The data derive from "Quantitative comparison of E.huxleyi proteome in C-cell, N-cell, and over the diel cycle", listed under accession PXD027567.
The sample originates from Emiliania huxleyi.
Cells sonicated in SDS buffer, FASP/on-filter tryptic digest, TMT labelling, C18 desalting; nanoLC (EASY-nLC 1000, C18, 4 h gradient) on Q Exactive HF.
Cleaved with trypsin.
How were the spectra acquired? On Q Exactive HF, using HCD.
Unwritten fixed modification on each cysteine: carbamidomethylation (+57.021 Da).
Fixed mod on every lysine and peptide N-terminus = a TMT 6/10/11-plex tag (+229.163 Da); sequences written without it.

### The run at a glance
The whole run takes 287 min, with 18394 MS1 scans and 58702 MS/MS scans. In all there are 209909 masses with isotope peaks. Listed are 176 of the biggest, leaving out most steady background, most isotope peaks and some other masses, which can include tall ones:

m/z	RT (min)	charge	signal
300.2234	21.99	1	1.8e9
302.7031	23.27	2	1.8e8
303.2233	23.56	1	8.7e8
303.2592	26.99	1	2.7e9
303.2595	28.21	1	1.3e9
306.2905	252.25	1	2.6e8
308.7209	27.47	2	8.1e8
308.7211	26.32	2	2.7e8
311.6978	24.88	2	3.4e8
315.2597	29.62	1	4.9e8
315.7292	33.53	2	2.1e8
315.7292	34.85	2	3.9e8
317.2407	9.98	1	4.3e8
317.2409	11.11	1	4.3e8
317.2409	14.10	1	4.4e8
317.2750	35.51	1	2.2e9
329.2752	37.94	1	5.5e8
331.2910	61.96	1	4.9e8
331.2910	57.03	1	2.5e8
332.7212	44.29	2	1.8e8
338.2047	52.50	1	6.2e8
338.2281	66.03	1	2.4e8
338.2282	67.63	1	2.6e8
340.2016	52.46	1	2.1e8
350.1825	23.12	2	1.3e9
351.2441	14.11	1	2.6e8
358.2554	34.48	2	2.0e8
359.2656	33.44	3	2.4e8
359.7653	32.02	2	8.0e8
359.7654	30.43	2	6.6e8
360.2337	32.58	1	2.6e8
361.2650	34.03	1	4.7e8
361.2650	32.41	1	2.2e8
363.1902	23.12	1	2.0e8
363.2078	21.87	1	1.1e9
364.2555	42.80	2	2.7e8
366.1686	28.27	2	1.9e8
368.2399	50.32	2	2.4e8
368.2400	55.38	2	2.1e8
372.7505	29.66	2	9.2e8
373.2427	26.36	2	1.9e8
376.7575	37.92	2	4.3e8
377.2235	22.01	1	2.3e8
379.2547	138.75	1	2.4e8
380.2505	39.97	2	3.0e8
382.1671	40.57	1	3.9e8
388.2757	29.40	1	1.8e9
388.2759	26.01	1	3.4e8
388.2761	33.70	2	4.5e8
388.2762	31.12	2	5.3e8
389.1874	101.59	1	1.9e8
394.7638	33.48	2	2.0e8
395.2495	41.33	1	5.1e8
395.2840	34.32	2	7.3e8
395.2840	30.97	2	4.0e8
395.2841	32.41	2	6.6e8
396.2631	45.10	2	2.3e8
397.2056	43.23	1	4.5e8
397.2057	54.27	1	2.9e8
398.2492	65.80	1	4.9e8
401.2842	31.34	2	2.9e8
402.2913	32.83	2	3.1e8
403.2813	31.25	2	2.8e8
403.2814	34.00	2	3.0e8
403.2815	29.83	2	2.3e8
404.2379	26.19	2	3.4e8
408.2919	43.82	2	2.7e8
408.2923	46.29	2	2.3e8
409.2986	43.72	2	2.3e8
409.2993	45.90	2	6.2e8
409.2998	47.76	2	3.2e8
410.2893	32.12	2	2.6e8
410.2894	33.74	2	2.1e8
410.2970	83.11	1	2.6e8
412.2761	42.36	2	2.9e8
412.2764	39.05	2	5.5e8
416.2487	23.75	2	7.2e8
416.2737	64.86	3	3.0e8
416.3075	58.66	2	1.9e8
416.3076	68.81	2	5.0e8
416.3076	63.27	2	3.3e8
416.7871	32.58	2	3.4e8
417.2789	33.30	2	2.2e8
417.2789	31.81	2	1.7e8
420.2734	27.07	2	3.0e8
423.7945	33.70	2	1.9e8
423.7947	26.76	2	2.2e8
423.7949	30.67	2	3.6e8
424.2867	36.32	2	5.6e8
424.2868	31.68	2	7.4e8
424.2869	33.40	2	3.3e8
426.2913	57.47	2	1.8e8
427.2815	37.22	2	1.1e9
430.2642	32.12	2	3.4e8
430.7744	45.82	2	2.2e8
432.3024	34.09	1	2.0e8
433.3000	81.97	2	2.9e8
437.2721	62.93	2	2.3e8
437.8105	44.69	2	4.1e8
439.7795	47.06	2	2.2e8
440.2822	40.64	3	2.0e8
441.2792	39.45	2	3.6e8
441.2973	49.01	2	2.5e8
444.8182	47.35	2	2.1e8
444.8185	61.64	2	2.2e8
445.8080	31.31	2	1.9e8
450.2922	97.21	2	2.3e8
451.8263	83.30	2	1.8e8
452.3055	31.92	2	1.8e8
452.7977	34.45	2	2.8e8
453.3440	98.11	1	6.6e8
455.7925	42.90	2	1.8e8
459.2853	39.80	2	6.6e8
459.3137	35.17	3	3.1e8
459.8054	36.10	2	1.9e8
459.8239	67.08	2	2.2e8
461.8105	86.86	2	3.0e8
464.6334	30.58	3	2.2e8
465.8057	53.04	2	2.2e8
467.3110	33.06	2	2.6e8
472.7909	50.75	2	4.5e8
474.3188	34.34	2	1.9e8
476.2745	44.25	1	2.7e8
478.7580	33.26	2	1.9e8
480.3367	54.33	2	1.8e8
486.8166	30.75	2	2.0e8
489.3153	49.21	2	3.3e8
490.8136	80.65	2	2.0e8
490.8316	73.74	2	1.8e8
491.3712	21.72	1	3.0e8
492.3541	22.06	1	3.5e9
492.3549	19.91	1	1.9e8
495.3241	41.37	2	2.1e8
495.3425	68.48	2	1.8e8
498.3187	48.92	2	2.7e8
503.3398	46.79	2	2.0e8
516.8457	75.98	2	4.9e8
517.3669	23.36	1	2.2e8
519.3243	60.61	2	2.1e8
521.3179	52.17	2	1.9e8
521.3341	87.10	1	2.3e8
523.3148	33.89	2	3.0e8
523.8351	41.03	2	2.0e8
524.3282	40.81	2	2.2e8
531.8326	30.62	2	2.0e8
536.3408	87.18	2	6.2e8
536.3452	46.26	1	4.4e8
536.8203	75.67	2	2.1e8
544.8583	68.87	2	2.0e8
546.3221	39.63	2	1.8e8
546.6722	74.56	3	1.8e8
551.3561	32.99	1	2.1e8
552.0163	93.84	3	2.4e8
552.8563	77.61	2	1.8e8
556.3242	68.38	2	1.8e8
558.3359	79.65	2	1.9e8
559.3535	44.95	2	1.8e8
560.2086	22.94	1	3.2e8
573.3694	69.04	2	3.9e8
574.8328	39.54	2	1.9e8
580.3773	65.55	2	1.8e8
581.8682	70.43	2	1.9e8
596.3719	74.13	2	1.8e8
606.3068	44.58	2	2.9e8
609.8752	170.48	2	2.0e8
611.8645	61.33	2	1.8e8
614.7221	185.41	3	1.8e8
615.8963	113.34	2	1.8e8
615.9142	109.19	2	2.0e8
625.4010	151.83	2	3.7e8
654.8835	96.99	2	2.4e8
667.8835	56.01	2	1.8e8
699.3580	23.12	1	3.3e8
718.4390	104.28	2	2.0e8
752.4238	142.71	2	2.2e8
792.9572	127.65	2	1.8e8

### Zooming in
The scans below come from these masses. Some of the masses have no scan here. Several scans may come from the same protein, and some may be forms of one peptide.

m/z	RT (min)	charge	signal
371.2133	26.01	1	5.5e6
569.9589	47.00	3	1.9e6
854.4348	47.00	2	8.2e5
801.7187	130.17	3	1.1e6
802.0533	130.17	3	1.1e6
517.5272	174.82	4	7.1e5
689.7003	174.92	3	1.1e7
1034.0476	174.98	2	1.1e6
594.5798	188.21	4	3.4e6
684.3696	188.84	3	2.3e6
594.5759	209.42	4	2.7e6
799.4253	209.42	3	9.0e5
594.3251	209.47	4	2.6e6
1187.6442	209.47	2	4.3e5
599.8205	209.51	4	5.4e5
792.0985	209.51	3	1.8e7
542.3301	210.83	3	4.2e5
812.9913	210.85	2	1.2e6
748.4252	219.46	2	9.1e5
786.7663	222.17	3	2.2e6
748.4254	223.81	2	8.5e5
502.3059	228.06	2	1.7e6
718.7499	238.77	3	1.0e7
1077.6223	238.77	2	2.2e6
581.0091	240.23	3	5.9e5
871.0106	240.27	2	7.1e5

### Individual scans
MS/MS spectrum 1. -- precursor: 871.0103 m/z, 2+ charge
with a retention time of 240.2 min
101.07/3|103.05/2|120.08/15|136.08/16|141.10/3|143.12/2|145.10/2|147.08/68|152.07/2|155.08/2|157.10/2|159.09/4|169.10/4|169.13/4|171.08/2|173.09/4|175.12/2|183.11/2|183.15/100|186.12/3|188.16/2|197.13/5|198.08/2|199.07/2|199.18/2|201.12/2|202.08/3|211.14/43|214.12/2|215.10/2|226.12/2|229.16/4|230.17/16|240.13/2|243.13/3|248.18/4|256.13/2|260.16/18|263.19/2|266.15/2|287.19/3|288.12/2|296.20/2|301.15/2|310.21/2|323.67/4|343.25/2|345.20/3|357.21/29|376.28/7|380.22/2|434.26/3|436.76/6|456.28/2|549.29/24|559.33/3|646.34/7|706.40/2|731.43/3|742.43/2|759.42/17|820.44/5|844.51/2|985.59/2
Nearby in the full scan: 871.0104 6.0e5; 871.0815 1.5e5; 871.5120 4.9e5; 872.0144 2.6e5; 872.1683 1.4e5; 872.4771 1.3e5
Putative IDs:
* GFDPLLLSNVVPIQ (99%)
From: Light harvesting protein (EHUX00137_LOCUS45618, A0A7S3TYU1)
Assignments: Q immonium 101.07 | F immonium 120.08 | y(1) 147.08 | tag ion 230.17 | y(2)-NH3 243.13 | y(2) 260.16 | b(1) 287.19 | internal VVP 296.20 | internal SNV 301.15 | internal VPI 310.21 | y(3) 357.21 | b(2) 434.26 | y(4) 456.28 | b(3) 549.29 | b(4) 646.34 | a(5) 731.43 | b(5) 759.42 | b(7) 985.59

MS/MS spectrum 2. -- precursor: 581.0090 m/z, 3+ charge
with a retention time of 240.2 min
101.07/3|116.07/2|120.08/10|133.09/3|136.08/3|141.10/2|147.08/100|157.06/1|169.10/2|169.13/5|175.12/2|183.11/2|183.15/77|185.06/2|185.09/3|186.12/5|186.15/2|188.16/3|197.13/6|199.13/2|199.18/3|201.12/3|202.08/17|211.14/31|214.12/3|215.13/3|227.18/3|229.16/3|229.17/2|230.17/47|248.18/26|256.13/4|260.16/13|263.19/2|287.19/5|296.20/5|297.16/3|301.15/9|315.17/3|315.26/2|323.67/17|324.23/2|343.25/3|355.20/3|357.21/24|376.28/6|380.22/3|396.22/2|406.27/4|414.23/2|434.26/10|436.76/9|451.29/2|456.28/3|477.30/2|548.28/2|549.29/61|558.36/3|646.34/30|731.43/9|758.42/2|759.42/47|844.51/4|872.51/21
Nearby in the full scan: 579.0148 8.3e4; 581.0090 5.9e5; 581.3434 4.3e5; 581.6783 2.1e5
The same neutral mass as scan 1, at another charge and at about the same time. The peaks in common include scan 1's b(2), b(3), b(4), b(5), y(1), y(2), y(3) and y(4).
Putative IDs:
* GFDPLLLSNVVPIQ (99%)
From: Light harvesting protein (EHUX00137_LOCUS45618, A0A7S3TYU1)
Assignments: Q immonium 101.07 | F immonium 120.08 | y(1) 147.08 | internal VP-CO 169.13 | internal LS-H2O 183.11 | internal PL-CO 183.15 | internal NV-CO 186.12 | internal VP 197.13 | internal LL-CO 199.18 | internal LS 201.12 | internal SN 202.08 | internal PL 211.14 | internal NV 214.12 | internal LL 227.18 | tag ion 230.17 | y(2) 260.16 | b(1) 287.19 | internal VVP 296.20 | internal LSN-H2O 297.16 | internal SNV 301.15 | internal LSN 315.17 | internal PLL 324.23 | y(3) 357.21 | a(2) 406.27 | internal LSNV 414.23 | b(2) 434.26 | y(4) 456.28 | b(3) 549.29 | b(4) 646.34 | a(5) 731.43 | b(5) 759.42 | a(6) 844.51 | b(6) 872.51

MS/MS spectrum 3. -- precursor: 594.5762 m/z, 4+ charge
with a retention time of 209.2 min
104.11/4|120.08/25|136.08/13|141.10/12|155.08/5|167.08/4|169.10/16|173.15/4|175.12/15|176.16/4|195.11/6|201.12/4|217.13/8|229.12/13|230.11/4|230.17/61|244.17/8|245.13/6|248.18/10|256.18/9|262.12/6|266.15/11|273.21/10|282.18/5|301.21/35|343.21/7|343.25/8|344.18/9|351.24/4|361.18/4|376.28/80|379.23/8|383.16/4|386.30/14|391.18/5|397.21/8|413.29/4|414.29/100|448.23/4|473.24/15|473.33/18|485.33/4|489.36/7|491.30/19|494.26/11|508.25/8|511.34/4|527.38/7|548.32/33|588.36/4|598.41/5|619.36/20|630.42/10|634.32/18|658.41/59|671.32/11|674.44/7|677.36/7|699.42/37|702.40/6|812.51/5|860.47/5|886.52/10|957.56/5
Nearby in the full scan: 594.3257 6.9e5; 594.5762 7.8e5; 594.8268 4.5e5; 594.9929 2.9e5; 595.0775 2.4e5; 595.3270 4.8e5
Putative IDs:
* AIPFLDAPPALDGTM[+15.9949]AGDK at M+1 (98%)
From: Light harvesting protein (EHUX00137_LOCUS45618, A0A7S3TYU1)
Assignments: F immonium 120.08 | internal AP-CO 141.10 | internal AP 169.10 | internal PP 195.11 | internal LD-CO 201.12 | internal PF-CO 217.13 | internal LD 229.12 | tag ion 230.17 | internal PF 245.13 | y(3)-NH3++ 266.15 | a(1) 273.21 | internal PAL 282.18 | b(1) 301.21 | y(1) 376.28 | internal PPAL 379.23 | a(2) 386.30 | internal LDAP 397.21 | b(2) 414.29 | internal PFLD 473.24 | y(2) 491.30 | internal PPALD 494.26 | b(3) 511.34 | y(3) 548.32 | y(4) 619.36 | a(4) 630.42 | b(4) 658.41 | y(5)-CH4SO 702.40 | y(7)-CH4SO 860.47 | b(6) 886.52 | b(7) 957.56

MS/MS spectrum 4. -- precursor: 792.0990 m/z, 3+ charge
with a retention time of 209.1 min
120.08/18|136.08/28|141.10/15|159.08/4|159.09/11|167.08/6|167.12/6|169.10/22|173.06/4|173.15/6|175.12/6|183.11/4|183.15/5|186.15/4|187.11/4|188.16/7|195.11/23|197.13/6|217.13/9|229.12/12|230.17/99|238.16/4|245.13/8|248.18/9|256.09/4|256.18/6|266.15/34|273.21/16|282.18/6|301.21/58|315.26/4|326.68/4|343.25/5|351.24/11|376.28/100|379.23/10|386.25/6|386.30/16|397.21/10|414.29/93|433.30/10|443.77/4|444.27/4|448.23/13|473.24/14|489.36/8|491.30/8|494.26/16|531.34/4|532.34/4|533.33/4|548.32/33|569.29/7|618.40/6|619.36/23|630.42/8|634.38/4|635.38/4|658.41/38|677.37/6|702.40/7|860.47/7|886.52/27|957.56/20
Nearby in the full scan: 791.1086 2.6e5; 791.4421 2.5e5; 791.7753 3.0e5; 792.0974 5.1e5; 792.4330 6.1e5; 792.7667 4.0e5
Putative IDs:
* AIPFLDAPPALDGTM[+15.9949]AGDK (99%)
From: Light harvesting protein (EHUX00137_LOCUS45618, A0A7S3TYU1)
Assignments: F immonium 120.08 | internal AP-CO 141.10 | internal GT 159.08 | internal PP-CO 167.12 | internal AP 169.10 | internal DG 173.06 | internal PP 195.11 | internal PF-CO 217.13 | internal LD 229.12 | tag ion 230.17 | internal PF 245.13 | y(3)-NH3++ 266.15 | a(1) 273.21 | internal PAL 282.18 | b(1) 301.21 | y(1) 376.28 | internal PPAL 379.23 | a(2) 386.30 | internal LDAP 397.21 | b(2) 414.29 | internal PFLD 473.24 | y(2) 491.30 | internal PPALD 494.26 | y(3) 548.32 | y(4) 619.36 | a(4) 630.42 | b(4) 658.41 | y(5)-CH4SO 702.40 | y(7)-CH4SO 860.47 | b(6) 886.52 | b(7) 957.56

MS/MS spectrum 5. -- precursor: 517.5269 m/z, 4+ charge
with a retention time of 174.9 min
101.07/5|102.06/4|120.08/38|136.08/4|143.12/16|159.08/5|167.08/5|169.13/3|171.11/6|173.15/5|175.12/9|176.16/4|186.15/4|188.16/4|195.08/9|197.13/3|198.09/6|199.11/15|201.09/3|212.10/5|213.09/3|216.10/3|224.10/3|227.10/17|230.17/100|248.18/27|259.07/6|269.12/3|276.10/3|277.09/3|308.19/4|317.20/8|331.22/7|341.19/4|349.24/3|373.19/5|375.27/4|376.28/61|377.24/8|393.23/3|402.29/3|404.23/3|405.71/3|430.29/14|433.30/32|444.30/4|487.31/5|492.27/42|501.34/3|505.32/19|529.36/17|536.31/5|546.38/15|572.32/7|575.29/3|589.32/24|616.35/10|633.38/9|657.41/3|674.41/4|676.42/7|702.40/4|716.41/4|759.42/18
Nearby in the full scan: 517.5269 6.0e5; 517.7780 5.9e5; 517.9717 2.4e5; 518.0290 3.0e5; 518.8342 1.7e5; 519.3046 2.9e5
Putative IDs:
* FDPLGIGASAEM[+15.9949]QEK (99%)
From: Light harvesting protein (EHUX00137_LOCUS45618, A0A7S3TYU1)
Assignments: Q immonium 101.07 | E immonium 102.06 | F immonium 120.08 | internal GAS-H2O 198.09 | internal GAS 216.10 | tag ion 230.17 | y(3)-H2O++ 308.19 | a(1) 349.24 | y(1) 376.28 | b(1) 377.24 | y(2)-H2O 487.31 | b(2) 492.27 | y(2) 505.32 | b(3) 589.32 | y(3)-NH3 616.35 | y(3) 633.38 | a(4) 674.41 | b(4) 702.40 | y(4)-CH4SO 716.41 | b(5) 759.42

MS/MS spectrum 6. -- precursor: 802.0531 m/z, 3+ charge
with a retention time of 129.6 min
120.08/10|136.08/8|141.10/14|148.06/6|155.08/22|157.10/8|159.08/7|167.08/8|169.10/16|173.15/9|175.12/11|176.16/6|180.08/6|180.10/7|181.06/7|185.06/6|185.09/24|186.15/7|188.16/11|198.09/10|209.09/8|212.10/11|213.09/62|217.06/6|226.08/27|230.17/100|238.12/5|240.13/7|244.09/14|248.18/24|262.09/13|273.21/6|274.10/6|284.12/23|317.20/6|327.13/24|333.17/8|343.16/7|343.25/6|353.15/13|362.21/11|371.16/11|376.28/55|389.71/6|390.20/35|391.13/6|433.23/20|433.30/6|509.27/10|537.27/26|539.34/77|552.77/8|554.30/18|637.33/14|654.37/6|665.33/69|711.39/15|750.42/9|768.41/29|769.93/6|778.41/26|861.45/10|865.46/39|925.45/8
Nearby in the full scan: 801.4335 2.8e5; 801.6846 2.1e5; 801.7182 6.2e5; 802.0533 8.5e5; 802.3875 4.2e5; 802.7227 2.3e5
Putative IDs:
* CFQIM[+15.9949]NEPDASPGGDYK at M+1 (99%)
From: Light harvesting protein (EHUX00137_LOCUS45618, A0A7S3TYU1)
Assignments: F immonium 120.08 | Y immonium 136.08 | internal PG 155.08 | internal SP-CO 157.10 | internal AS 159.08 | internal SP-H2O 167.08 | internal SP 185.09 | internal PGG 212.10 | internal PD 213.09 | internal NE-H2O 226.08 | tag ion 230.17 | internal NE 244.09 | internal M[+15.9949]N 262.09 | internal DAS 274.10 | internal PDA 284.12 | internal PGGD 327.13 | a(1) 362.21 | internal PDAS 371.16 | y(1) 376.28 | b(1) 390.20 | internal M[+15.9949]NE 391.13 | y(6)++ 433.23 | a(2) 509.27 | b(2) 537.27 | y(2) 539.34 | a(3) 637.33 | y(3) 654.37 | b(3) 665.33 | y(4) 711.39 | a(4) 750.42 | y(5) 768.41 | b(4) 778.41 | b(5)-CH4SO 861.45 | y(6) 865.46 | b(5) 925.45

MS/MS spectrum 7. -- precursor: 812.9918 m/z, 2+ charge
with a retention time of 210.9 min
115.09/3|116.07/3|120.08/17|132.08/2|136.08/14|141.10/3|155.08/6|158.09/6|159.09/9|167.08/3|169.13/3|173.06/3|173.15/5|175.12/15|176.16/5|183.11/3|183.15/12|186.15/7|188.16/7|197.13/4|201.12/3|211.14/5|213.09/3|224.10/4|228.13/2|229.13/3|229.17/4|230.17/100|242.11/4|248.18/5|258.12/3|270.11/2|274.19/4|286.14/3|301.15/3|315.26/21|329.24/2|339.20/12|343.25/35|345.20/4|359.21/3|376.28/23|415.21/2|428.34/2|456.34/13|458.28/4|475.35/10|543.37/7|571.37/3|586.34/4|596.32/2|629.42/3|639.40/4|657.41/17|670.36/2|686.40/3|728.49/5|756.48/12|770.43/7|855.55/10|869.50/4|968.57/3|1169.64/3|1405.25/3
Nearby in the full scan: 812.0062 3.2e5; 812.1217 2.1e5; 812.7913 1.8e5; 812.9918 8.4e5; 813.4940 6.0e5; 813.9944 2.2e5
Putative IDs:
* LLSNVVPIQWAR (99%)
From: Light harvesting protein (EHUX00137_LOCUS45618, A0A7S3TYU1)
Assignments: y(1)-NH3 158.09 | W immonium 159.09 | y(1) 175.12 | y(2)-NH3 229.13 | tag ion 230.17 | internal SNV 301.15 | a(1) 315.26 | internal PIQ 339.20 | b(1) 343.25 | y(3)-NH3 415.21 | a(2) 428.34 | b(2) 456.34 | b(3) 543.37 | internal PIQWA 596.32 | a(4) 629.42 | b(4)-H2O 639.40 | b(4) 657.41 | a(5) 728.49 | b(5) 756.48 | y(6) 770.43 | b(6) 855.55 | y(7) 869.50 | y(8) 968.57 | y(10) 1169.64

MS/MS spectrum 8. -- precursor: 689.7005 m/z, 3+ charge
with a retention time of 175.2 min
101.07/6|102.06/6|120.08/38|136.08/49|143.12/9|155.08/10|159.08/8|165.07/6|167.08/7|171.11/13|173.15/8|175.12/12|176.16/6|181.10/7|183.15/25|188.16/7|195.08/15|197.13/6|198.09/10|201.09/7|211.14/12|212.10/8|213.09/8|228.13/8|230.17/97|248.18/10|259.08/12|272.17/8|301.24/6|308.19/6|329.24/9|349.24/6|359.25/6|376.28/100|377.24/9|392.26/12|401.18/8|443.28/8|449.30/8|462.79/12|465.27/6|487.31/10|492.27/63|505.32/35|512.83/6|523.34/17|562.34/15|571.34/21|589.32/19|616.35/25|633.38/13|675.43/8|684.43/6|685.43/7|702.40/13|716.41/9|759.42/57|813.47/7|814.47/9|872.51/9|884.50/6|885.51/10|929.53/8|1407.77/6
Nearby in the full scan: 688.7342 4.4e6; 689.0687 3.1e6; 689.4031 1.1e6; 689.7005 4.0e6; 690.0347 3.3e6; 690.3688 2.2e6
Same neutral mass as scan 5, at another charge and at about the same time. Recurring here: that scan's b(1), b(2), b(3), b(4), b(5), y(1), y(2) and y(3).
Putative IDs:
* FDPLGIGASAEM[+15.9949]QEK (99%)
From: Light harvesting protein (EHUX00137_LOCUS45618, A0A7S3TYU1)
Assignments: Q immonium 101.07 | E immonium 102.06 | F immonium 120.08 | internal LG-CO 143.12 | internal AS 159.08 | internal LG 171.11 | internal PL-CO 183.15 | internal AE 201.09 | internal PL 211.14 | internal DP 213.09 | internal GIG 228.13 | tag ion 230.17 | y(3)-H2O++ 308.19 | a(1) 349.24 | y(1)-NH3 359.25 | y(1) 376.28 | b(1) 377.24 | y(2)-H2O 487.31 | b(2) 492.27 | y(2) 505.32 | b(3) 589.32 | y(3)-NH3 616.35 | y(3) 633.38 | b(4) 702.40 | y(4)-CH4SO 716.41 | b(5) 759.42 | b(6) 872.51 | b(7) 929.53

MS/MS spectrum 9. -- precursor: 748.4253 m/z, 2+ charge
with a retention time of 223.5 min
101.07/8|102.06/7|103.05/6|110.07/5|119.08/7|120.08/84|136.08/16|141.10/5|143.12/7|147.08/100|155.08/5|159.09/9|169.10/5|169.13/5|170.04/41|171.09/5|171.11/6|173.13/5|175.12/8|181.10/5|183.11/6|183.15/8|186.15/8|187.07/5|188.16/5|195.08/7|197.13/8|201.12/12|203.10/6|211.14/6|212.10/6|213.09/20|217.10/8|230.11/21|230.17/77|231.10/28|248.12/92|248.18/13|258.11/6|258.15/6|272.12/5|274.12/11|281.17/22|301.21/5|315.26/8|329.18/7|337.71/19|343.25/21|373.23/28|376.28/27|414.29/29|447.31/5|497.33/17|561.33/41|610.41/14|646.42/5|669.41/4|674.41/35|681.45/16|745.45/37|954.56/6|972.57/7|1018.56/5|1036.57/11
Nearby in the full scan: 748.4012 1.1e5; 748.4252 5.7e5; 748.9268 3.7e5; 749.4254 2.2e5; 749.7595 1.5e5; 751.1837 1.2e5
Putative IDs:
* LAM[+15.9949]LAFSGIVTQ (99%)
From: Light harvesting protein (EHUX00137_LOCUS45618, A0A7S3TYU1)
Assignments: Q immonium 101.07 | F immonium 120.08 | internal GI-CO 143.12 | y(1) 147.08 | internal GI 171.11 | internal VT-CO 173.13 | internal VT-H2O 183.11 | internal VT 201.12 | y(2)-H2O 230.11 | tag ion 230.17 | y(2)-NH3 231.10 | y(2) 248.12 | internal SGI 258.15 | a(1) 315.26 | y(3)-H2O 329.18 | b(1) 343.25 | b(2) 414.29 | b(3)-CH4SO 497.33 | b(3) 561.33 | b(4)-CH4SO 610.41 | a(4) 646.42 | b(4) 674.41 | b(5)-CH4SO 681.45 | b(5) 745.45 | b(8)-CH4SO 972.57 | b(8)-H2O 1018.56 | b(8) 1036.57

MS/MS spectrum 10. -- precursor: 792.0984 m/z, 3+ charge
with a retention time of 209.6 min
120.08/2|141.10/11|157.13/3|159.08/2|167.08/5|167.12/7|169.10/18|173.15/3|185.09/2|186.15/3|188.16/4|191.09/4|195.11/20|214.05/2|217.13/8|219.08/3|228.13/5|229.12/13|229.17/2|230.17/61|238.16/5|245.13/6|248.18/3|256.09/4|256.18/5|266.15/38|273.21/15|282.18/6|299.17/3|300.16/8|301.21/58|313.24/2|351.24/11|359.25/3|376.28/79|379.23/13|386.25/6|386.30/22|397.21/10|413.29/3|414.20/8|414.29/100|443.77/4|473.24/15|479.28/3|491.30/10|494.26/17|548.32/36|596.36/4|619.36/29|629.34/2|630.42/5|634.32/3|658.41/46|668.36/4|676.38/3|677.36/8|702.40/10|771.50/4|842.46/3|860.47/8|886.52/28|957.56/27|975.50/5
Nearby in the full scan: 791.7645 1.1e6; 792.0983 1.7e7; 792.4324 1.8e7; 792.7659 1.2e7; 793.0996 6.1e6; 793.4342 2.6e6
The same precursor as scan 4. The peaks in common include that scan's b(2), b(4), b(6), b(7), y(1), y(2), y(3) and y(4).
Putative IDs:
* AIPFLDAPPALDGTM[+15.9949]AGDK (99%)
From: Light harvesting protein (EHUX00137_LOCUS45618, A0A7S3TYU1)
Assignments: F immonium 120.08 | internal AP-CO 141.10 | internal GT 159.08 | internal PP-CO 167.12 | internal AP 169.10 | internal M[+15.9949]A-CO 191.09 | internal PP 195.11 | internal PF-CO 217.13 | internal M[+15.9949]A 219.08 | internal LD 229.12 | tag ion 230.17 | internal PF 245.13 | y(3)-NH3++ 266.15 | a(1) 273.21 | internal PAL 282.18 | internal LDA 300.16 | b(1) 301.21 | y(1)-NH3 359.25 | y(1) 376.28 | internal PPAL 379.23 | a(2) 386.30 | internal LDAP 397.21 | b(2) 414.29 | internal PFLD 473.24 | y(2) 491.30 | internal PPALD 494.26 | y(3) 548.32 | y(4) 619.36 | a(4) 630.42 | b(4) 658.41 | y(5)-CH4SO 702.40 | b(5) 771.50 | y(7)-CH4SO 860.47 | b(6) 886.52 | b(7) 957.56 | y(8)-CH4SO 975.50

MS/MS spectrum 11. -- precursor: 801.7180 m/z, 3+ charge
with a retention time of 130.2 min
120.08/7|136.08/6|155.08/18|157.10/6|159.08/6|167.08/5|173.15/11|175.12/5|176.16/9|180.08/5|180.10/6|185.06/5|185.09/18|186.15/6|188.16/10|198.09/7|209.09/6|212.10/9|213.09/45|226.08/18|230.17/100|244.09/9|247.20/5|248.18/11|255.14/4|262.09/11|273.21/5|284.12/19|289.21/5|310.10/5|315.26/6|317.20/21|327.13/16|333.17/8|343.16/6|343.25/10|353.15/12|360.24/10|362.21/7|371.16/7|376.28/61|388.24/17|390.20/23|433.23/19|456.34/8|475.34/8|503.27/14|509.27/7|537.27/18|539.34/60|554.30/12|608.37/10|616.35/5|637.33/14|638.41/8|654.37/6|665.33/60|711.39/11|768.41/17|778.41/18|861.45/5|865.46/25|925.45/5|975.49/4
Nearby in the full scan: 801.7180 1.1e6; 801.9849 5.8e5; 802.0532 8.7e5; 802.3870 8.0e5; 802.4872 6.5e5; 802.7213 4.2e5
Putative IDs:
* CFQIM[+15.9949]NEPDASPGGDYK (99%)
From: Light harvesting protein (EHUX00137_LOCUS45618, A0A7S3TYU1)
Assignments: F immonium 120.08 | Y immonium 136.08 | internal PG 155.08 | internal SP-CO 157.10 | internal AS 159.08 | internal SP-H2O 167.08 | internal SP 185.09 | internal PGG 212.10 | internal PD 213.09 | internal NE-H2O 226.08 | tag ion 230.17 | internal NE 244.09 | internal M[+15.9949]N 262.09 | internal PDA 284.12 | internal PGGD 327.13 | a(1) 362.21 | internal PDAS 371.16 | y(1) 376.28 | b(1) 390.20 | y(6)++ 433.23 | y(8)-H2O++ 503.27 | a(2) 509.27 | b(2) 537.27 | y(2) 539.34 | a(3) 637.33 | y(3) 654.37 | b(3) 665.33 | y(4) 711.39 | y(5) 768.41 | b(4) 778.41 | b(5)-CH4SO 861.45 | y(6) 865.46 | b(5) 925.45 | b(6)-CH4SO 975.49

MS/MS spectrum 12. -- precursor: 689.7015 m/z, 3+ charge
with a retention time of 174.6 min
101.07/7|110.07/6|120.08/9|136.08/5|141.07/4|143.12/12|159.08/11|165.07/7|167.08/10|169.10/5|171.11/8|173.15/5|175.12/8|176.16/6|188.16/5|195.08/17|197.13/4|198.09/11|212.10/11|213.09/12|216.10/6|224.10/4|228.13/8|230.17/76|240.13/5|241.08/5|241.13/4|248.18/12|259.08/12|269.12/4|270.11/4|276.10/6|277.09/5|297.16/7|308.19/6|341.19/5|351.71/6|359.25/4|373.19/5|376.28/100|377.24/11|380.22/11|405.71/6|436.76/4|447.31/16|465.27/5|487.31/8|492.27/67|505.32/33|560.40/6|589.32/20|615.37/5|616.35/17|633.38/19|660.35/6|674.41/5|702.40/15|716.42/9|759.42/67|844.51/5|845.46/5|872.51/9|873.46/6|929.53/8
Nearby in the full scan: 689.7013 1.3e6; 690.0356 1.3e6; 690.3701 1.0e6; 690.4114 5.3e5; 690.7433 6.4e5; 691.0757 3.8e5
Same precursor as scan 8. Recurring here: scan 8's b(3), b(4), b(5), b(6), b(7), y(1), y(2) and y(3).
Putative IDs:
* FDPLGIGASAEM[+15.9949]QEK (99%)
From: Light harvesting protein (EHUX00137_LOCUS45618, A0A7S3TYU1)
Assignments: Q immonium 101.07 | F immonium 120.08 | internal AS-H2O 141.07 | internal LG-CO 143.12 | internal AS 159.08 | internal LG 171.11 | internal GAS-H2O 198.09 | internal DP 213.09 | internal GAS 216.10 | internal GIG 228.13 | tag ion 230.17 | internal EM[+15.9949]-H2O 259.08 | internal M[+15.9949]Q 276.10 | internal EM[+15.9949] 277.09 | y(3)-H2O++ 308.19 | y(1)-NH3 359.25 | y(1) 376.28 | b(1) 377.24 | y(2)-H2O 487.31 | b(2) 492.27 | y(2) 505.32 | b(3) 589.32 | y(3)-H2O 615.37 | y(3)-NH3 616.35 | y(3) 633.38 | a(4) 674.41 | b(4) 702.40 | y(4)-CH4SO 716.42 | b(5) 759.42 | a(6) 844.51 | y(5)-CH4SO 845.46 | b(6) 872.51 | b(7) 929.53

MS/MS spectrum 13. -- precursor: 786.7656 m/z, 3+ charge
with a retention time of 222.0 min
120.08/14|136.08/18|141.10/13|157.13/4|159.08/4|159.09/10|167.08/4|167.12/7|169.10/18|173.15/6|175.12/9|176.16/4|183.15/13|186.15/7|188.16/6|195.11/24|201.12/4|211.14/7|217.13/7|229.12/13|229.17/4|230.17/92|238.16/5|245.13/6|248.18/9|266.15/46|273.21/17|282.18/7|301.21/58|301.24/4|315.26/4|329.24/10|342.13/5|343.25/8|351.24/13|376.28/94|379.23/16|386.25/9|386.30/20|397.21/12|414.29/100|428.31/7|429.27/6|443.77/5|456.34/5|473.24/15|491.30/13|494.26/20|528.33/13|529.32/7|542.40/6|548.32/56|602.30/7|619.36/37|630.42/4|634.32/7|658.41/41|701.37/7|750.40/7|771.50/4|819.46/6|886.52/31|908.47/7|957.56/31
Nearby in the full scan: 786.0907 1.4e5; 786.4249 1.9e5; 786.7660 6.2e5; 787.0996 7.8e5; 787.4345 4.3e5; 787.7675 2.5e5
Relative to scan 10, this peptide measures about 16.00 Da lighter. Recurring here: that scan's b(4), b(5), b(6), b(7), y(1), y(2), y(3) and y(4).
Putative IDs:
* AIPFLDAPPALDGTMAGDK (99%)
From: Light harvesting protein (EHUX00137_LOCUS45618, A0A7S3TYU1)
Assignments: F immonium 120.08 | internal AP-CO 141.10 | internal GT 159.08 | internal PP-CO 167.12 | internal AP 169.10 | internal IP-CO 183.15 | internal PP 195.11 | internal LD-CO 201.12 | internal IP 211.14 | internal PF-CO 217.13 | internal LD 229.12 | tag ion 230.17 | internal PF 245.13 | y(3)-NH3++ 266.15 | a(1) 273.21 | internal PAL 282.18 | b(1) 301.21 | y(1) 376.28 | internal PPAL 379.23 | a(2) 386.30 | internal LDAP 397.21 | b(2) 414.29 | internal PFLD 473.24 | y(2) 491.30 | internal PPALD 494.26 | y(3) 548.32 | y(4) 619.36 | a(4) 630.42 | b(4) 658.41 | y(12)++ 701.37 | y(5) 750.40 | b(5) 771.50 | b(6) 886.52 | y(7) 908.47 | b(7) 957.56

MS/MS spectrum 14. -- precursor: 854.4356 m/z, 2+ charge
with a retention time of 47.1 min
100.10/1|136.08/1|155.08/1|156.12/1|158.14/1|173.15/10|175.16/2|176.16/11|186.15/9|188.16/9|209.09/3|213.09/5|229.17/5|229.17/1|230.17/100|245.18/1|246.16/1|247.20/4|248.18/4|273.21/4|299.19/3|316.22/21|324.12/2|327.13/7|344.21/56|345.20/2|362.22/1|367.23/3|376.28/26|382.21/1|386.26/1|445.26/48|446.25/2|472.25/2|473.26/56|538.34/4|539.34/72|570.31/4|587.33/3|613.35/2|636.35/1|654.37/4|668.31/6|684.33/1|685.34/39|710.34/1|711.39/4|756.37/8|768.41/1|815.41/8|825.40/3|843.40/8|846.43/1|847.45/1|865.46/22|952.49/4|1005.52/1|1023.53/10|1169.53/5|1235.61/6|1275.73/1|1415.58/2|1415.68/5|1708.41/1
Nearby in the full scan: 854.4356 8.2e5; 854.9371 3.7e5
Against scan 11, this peptide measures about 695.28 Da lighter. Recurring here: scan 11's y(1), y(2), y(3), y(4), y(5) and y(6).
Putative IDs:
* NEPDASPGGDYK (99%)
From: Light harvesting protein (EHUX00137_LOCUS45618, A0A7S3TYU1)
Assignments: Y immonium 136.08 | internal PG 155.08 | internal PD 213.09 | tag ion 230.17 | a(1) 316.22 | internal PGGD 327.13 | b(1) 344.21 | y(1) 376.28 | a(2) 445.26 | b(2) 473.26 | y(2) 539.34 | b(3) 570.31 | y(3)-H2O 636.35 | y(3) 654.37 | b(4)-NH3 668.31 | b(4) 685.34 | y(4) 711.39 | b(5) 756.37 | y(5) 768.41 | a(6) 815.41 | b(6)-H2O 825.40 | b(6) 843.40 | y(6)-H2O 847.45 | y(6) 865.46 | y(7) 952.49 | y(8)-H2O 1005.52 | y(8) 1023.53 | b(10) 1169.53 | y(10) 1235.61

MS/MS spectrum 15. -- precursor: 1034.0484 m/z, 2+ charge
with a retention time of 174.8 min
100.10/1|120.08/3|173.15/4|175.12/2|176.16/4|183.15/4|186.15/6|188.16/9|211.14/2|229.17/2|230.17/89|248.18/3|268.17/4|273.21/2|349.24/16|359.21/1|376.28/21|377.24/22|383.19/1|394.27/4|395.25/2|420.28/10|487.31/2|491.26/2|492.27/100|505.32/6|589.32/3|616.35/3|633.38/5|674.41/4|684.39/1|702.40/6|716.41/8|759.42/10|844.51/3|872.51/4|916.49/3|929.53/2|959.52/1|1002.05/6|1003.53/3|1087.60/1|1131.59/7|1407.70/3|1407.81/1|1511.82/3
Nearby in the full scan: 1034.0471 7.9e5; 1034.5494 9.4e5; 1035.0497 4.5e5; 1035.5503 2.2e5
The same neutral mass as scan 12, at another charge and at about the same time. Recurring here: scan 12's b(3), b(4), b(5), b(6), b(7), y(1), y(2) and y(3).
Putative IDs:
* FDPLGIGASAEM[+15.9949]QEK (99%)
From: Light harvesting protein (EHUX00137_LOCUS45618, A0A7S3TYU1)
Assignments: F immonium 120.08 | internal PL-CO 183.15 | internal PL 211.14 | tag ion 230.17 | internal PLG 268.17 | a(1) 349.24 | y(1) 376.28 | b(1) 377.24 | internal DPLG 383.19 | y(2)-H2O 487.31 | b(2) 492.27 | y(2) 505.32 | b(3) 589.32 | y(3)-NH3 616.35 | y(3) 633.38 | a(4) 674.41 | b(4)-H2O 684.39 | b(4) 702.40 | y(4)-CH4SO 716.41 | b(5) 759.42 | a(6) 844.51 | b(6) 872.51 | y(6)-CH4SO 916.49 | b(7) 929.53 | precursor-CH4SO++ 1002.05 | y(7)-CH4SO 1003.53 | b(9) 1087.60 | y(9)-CH4SO 1131.59 | y(13)-CH4SO 1511.82

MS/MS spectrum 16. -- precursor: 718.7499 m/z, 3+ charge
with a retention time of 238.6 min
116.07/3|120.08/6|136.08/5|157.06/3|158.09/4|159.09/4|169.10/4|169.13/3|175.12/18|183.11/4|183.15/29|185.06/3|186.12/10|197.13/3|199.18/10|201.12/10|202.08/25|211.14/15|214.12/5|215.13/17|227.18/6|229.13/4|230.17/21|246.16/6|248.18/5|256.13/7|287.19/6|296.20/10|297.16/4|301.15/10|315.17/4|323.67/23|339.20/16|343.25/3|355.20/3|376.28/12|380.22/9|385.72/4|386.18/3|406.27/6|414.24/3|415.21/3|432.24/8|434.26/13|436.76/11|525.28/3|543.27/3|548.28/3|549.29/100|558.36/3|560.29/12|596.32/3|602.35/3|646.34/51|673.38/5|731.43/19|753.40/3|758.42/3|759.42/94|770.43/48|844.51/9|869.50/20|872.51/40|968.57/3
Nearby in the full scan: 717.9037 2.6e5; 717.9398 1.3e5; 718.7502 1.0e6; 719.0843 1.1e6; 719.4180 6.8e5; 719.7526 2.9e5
Relative to scan 1, the neutral mass is about 413.22 Da heavier. The peaks in common include that scan's b(1), b(2), b(3), b(4) and b(5). Shifted by that mass: that scan's y(1) to 560.29 (y(4) here), y(2) to 673.38 (y(5) here), y(3) to 770.43 (y(6) here), y(4) to 869.50 (y(7) here).
Putative IDs:
* GFDPLLLSNVVPIQWAR (99%)
From: Light harvesting protein (EHUX00137_LOCUS45618, A0A7S3TYU1)
Assignments: F immonium 120.08 | y(1)-NH3 158.09 | W immonium 159.09 | internal VP-CO 169.13 | y(1) 175.12 | internal LS-H2O 183.11 | internal PL-CO 183.15 | internal NV-CO 186.12 | internal VP 197.13 | internal LL-CO 199.18 | internal LS 201.12 | internal SN 202.08 | internal PL 211.14 | internal NV 214.12 | internal LL 227.18 | y(2)-NH3 229.13 | tag ion 230.17 | y(2) 246.16 | b(1) 287.19 | internal VVP 296.20 | internal LSN-H2O 297.16 | internal SNV 301.15 | internal LSN 315.17 | internal PIQ 339.20 | y(6)++ 385.72 | internal QWA 386.18 | a(2) 406.27 | internal LSNV 414.24 | y(3)-NH3 415.21 | y(3) 432.24 | b(2) 434.26 | internal PIQW 525.28 | y(4)-NH3 543.27 | b(3) 549.29 | y(4) 560.29 | internal PIQWA 596.32 | b(4) 646.34 | y(5) 673.38 | a(5) 731.43 | y(6)-NH3 753.40 | b(5) 759.42 | y(6) 770.43 | a(6) 844.51 | y(7) 869.50 | b(6) 872.51 | y(8) 968.57

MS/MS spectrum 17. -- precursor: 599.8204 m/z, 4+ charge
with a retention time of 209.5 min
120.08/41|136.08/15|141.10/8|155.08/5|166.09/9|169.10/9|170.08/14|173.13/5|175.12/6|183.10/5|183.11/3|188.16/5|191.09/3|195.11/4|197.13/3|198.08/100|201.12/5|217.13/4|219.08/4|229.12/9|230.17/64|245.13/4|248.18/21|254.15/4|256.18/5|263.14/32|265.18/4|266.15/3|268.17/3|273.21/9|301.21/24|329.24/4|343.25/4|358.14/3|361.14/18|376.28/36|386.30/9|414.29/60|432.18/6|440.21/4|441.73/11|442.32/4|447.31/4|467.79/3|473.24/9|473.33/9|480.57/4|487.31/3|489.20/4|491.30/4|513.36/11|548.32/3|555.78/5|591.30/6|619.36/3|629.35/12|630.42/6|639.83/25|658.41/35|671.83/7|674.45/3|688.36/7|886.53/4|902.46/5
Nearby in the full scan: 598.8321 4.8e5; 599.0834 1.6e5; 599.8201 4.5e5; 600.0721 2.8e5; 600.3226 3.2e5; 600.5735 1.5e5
Against scan 4, the neutral mass is about 21.98 Da heavier. Recurring here: scan 4's b(1), b(2), b(4), b(6), y(1), y(2), y(3) and y(4).
Putative IDs:
* AIPFLDAPPALDGTM[+15.9949]AGDK with a sodium ion in place of a proton (+21.982 Da) (unlocalised) (90%)
From: Light harvesting protein (EHUX00137_LOCUS45618, A0A7S3TYU1)
Assignments: F immonium 120.08 | tag ion 230.17 | y(3)-NH3++ 266.15 | a(1) 273.21 | b(1) 301.21 | y(1) 376.28 | a(2) 386.30 | b(2) 414.29 | internal PFLD 473.24 | y(2) 491.30 | y(3) 548.32 | y(4) 619.36 | a(4) 630.42 | y(11)-CH4SO++ 639.83 | b(4) 658.41 | y(11)++ 671.83 | b(6) 886.53

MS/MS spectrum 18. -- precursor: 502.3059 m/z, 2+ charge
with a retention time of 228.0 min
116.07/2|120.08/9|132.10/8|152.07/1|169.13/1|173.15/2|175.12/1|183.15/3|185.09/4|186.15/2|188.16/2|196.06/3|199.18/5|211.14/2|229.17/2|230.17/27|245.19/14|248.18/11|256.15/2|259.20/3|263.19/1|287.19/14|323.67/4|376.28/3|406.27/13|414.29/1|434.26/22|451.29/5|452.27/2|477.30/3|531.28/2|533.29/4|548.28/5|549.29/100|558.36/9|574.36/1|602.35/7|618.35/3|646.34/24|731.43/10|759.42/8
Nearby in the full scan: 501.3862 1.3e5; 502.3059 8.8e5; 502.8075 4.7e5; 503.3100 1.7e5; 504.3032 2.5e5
Relative to scan 2, the neutral mass is about 737.41 Da lighter. Recurring here: that scan's b(1), b(2), b(3), b(4) and b(5).
Putative IDs:
* GFDPLLL (98%)
From: Light harvesting protein (EHUX00137_LOCUS45618, A0A7S3TYU1)
Assignments: F immonium 120.08 | y(1) 132.10 | internal PL-CO 183.15 | internal PL 211.14 | tag ion 230.17 | y(2) 245.19 | a(1) 259.20 | b(1) 287.19 | a(2) 406.27 | b(2) 434.26 | b(3)-H2O 531.28 | b(3) 549.29 | a(4) 618.35 | b(4) 646.34 | a(5) 731.43 | b(5) 759.42

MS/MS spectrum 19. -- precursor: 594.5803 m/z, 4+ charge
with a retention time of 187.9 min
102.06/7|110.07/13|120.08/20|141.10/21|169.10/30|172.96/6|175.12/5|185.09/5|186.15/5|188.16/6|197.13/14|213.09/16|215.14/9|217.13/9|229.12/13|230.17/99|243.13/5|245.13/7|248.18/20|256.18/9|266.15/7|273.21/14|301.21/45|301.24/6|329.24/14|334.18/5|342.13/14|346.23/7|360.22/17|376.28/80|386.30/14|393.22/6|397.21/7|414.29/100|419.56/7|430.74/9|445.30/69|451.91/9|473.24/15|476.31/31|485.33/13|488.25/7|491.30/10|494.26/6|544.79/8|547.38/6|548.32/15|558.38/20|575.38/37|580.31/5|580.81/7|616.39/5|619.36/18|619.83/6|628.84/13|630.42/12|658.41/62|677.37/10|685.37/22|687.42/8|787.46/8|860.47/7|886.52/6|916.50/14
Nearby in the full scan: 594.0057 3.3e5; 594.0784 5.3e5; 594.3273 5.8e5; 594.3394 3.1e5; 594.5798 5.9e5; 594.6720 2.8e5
Putative IDs:
* AIPFLDAPPALDGTM[+15.9949]AGDK at M+1 (85%)
From: Light harvesting protein (EHUX00137_LOCUS45618, A0A7S3TYU1)
Assignments: F immonium 120.08 | tag ion 230.17 | y(3)-NH3++ 266.15 | a(1) 273.21 | b(1) 301.21 | y(1) 376.28 | a(2) 386.30 | internal LDAP 397.21 | b(2) 414.29 | internal PFLD 473.24 | y(2) 491.30 | internal PPALD 494.26 | y(3) 548.32 | y(4) 619.36 | a(4) 630.42 | b(4) 658.41 | y(7)-CH4SO 860.47 | b(6) 886.52

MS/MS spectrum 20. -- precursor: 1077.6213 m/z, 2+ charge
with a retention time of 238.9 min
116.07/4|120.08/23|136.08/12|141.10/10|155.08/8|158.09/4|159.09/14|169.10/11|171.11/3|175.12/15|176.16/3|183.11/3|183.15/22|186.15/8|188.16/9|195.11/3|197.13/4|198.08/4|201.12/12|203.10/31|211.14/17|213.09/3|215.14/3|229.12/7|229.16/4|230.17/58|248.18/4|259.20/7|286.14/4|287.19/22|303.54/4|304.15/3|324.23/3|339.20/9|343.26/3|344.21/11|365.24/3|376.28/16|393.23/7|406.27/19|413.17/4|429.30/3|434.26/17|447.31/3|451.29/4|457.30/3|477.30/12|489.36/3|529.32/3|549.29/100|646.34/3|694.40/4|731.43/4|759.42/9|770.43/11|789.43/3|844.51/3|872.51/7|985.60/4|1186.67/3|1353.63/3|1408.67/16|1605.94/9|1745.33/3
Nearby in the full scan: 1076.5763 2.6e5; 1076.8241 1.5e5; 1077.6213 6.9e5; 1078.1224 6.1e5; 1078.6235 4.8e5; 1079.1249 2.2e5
The same neutral mass as scan 16, at another charge and at about the same time. The peaks in common include that scan's b(1), b(2), b(3), b(4), b(5), b(6), y(1) and y(6).
Putative IDs:
* GFDPLLLSNVVPIQWAR (99%)
From: Light harvesting protein (EHUX00137_LOCUS45618, A0A7S3TYU1)
Assignments: F immonium 120.08 | y(1)-NH3 158.09 | W immonium 159.09 | y(1) 175.12 | internal LS-H2O 183.11 | internal PL-CO 183.15 | internal VP 197.13 | internal LS 201.12 | internal PL 211.14 | internal DP 213.09 | tag ion 230.17 | a(1) 259.20 | b(1) 287.19 | internal PLL 324.23 | internal PIQ 339.20 | a(2) 406.27 | b(2) 434.26 | b(3) 549.29 | b(4) 646.34 | a(5) 731.43 | b(5) 759.42 | y(6) 770.43 | a(6) 844.51 | b(6) 872.51 | b(7) 985.60 | b(9) 1186.67 | y(14) 1605.94

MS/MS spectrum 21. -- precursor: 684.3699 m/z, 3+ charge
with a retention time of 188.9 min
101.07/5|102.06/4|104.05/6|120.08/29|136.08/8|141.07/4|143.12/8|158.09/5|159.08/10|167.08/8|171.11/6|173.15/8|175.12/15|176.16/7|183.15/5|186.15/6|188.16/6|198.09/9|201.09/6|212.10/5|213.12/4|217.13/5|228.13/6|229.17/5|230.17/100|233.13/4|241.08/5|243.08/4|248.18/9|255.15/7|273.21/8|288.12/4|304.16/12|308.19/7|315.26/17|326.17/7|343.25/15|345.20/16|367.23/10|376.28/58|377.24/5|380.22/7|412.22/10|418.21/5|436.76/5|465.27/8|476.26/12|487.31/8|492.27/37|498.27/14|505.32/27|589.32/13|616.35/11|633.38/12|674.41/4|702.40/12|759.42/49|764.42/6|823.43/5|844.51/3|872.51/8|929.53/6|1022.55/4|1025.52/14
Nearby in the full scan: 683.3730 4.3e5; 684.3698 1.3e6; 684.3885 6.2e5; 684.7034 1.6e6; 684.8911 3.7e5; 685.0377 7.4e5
Relative to scan 5, the neutral mass is about 15.99 Da lighter. Recurring here: scan 5's b(1), b(2), b(3), b(4), b(5), y(1), y(2) and y(3).
Putative IDs:
* FDPLGIGASAEMQEK (99%)
From: Light harvesting protein (EHUX00137_LOCUS45618, A0A7S3TYU1)
Assignments: Q immonium 101.07 | E immonium 102.06 | M immonium 104.05 | F immonium 120.08 | internal GIG 228.13 | tag ion 230.17 | internal SAE 288.12 | y(3)-H2O++ 308.19 | internal DPL 326.17 | y(1) 376.28 | b(1) 377.24 | y(2)-H2O 487.31 | b(2) 492.27 | y(2) 505.32 | b(3) 589.32 | y(3)-NH3 616.35 | y(3) 633.38 | a(4) 674.41 | b(4) 702.40 | b(5) 759.42 | y(4) 764.42 | a(6) 844.51 | b(6) 872.51 | b(7) 929.53

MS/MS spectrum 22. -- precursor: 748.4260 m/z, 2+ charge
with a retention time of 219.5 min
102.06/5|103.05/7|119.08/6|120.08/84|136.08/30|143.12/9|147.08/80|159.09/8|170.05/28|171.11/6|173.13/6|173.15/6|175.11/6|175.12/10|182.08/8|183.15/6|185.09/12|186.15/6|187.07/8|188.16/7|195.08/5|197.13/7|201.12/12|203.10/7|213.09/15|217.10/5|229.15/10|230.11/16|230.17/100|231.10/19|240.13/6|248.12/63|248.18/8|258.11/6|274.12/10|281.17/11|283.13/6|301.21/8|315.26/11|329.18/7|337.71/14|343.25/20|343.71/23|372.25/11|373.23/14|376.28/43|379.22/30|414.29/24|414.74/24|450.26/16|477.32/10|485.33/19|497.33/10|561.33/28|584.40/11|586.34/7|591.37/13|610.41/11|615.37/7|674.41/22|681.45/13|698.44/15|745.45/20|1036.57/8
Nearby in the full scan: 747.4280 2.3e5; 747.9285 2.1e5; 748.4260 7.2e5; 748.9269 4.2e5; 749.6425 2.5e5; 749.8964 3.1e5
The same precursor as scan 9, but 4 min earlier. Recurring here: that scan's b(1), b(2), b(3), b(4), b(5), b(8), y(1) and y(2).
Putative IDs:
* LAM[+15.9949]LAFSGIVTQ (99%)
From: Light harvesting protein (EHUX00137_LOCUS45618, A0A7S3TYU1)
Assignments: F immonium 120.08 | y(1) 147.08 | y(2)-H2O 230.11 | tag ion 230.17 | y(2)-NH3 231.10 | y(2) 248.12 | a(1) 315.26 | y(3)-H2O 329.18 | b(1) 343.25 | b(2) 414.29 | b(3)-CH4SO 497.33 | b(3) 561.33 | b(4)-CH4SO 610.41 | b(4) 674.41 | b(5)-CH4SO 681.45 | b(5) 745.45 | b(8) 1036.57

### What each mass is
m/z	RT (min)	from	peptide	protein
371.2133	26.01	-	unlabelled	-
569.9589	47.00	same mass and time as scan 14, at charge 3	NEPDASPGGDYK	Light harvesting protein (A0A7S3TYU1)
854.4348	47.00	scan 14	NEPDASPGGDYK	Light harvesting protein (A0A7S3TYU1)
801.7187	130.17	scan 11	CFQIM[+15.9949]NEPDASPGGDYK	Light harvesting protein (A0A7S3TYU1)
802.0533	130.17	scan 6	CFQIM[+15.9949]NEPDASPGGDYK at M+1	Light harvesting protein (A0A7S3TYU1)
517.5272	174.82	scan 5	FDPLGIGASAEM[+15.9949]QEK	Light harvesting protein (A0A7S3TYU1)
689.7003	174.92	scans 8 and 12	FDPLGIGASAEM[+15.9949]QEK	Light harvesting protein (A0A7S3TYU1)
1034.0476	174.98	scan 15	FDPLGIGASAEM[+15.9949]QEK	Light harvesting protein (A0A7S3TYU1)
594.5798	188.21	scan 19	AIPFLDAPPALDGTM[+15.9949]AGDK at M+1	Light harvesting protein (A0A7S3TYU1)
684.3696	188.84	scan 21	FDPLGIGASAEMQEK	Light harvesting protein (A0A7S3TYU1)
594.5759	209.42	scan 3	AIPFLDAPPALDGTM[+15.9949]AGDK at M+1	Light harvesting protein (A0A7S3TYU1)
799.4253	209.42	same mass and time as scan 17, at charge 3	AIPFLDAPPALDGTM[+15.9949]AGDK and a sodium ion in place of a proton (+21.982 Da), position not fixed by the fragments	Light harvesting protein (A0A7S3TYU1)
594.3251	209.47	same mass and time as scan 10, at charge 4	AIPFLDAPPALDGTM[+15.9949]AGDK	Light harvesting protein (A0A7S3TYU1)
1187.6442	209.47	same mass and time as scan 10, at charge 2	AIPFLDAPPALDGTM[+15.9949]AGDK	Light harvesting protein (A0A7S3TYU1)
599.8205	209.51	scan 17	AIPFLDAPPALDGTM[+15.9949]AGDK + a sodium ion in place of a proton (+21.982 Da) (site open)	Light harvesting protein (A0A7S3TYU1)
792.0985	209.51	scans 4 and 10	AIPFLDAPPALDGTM[+15.9949]AGDK	Light harvesting protein (A0A7S3TYU1)
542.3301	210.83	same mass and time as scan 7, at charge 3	LLSNVVPIQWAR	Light harvesting protein (A0A7S3TYU1)
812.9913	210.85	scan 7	LLSNVVPIQWAR	Light harvesting protein (A0A7S3TYU1)
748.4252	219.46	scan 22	LAM[+15.9949]LAFSGIVTQ	Light harvesting protein (A0A7S3TYU1)
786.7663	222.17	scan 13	AIPFLDAPPALDGTMAGDK	Light harvesting protein (A0A7S3TYU1)
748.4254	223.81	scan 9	LAM[+15.9949]LAFSGIVTQ	Light harvesting protein (A0A7S3TYU1)
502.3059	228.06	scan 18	GFDPLLL	Light harvesting protein (A0A7S3TYU1)
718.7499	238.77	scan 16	GFDPLLLSNVVPIQWAR	Light harvesting protein (A0A7S3TYU1)
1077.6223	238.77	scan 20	GFDPLLLSNVVPIQWAR	Light harvesting protein (A0A7S3TYU1)
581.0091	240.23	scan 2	GFDPLLLSNVVPIQ	Light harvesting protein (A0A7S3TYU1)
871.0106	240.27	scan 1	GFDPLLLSNVVPIQ	Light harvesting protein (A0A7S3TYU1)

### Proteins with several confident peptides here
- Scans 1, 2, 3, 4, 5, 6, 7, 8, 9, 10, 11, 12, 13, 14, 15, 16, 17, 18, 19, 20, 21 and 22: 9 peptides of Light harvesting protein (EHUX00137_LOCUS45618, A0A7S3TYU1). These scans cover residues 45-80, 146-177 and 184-195 of its 238 residues.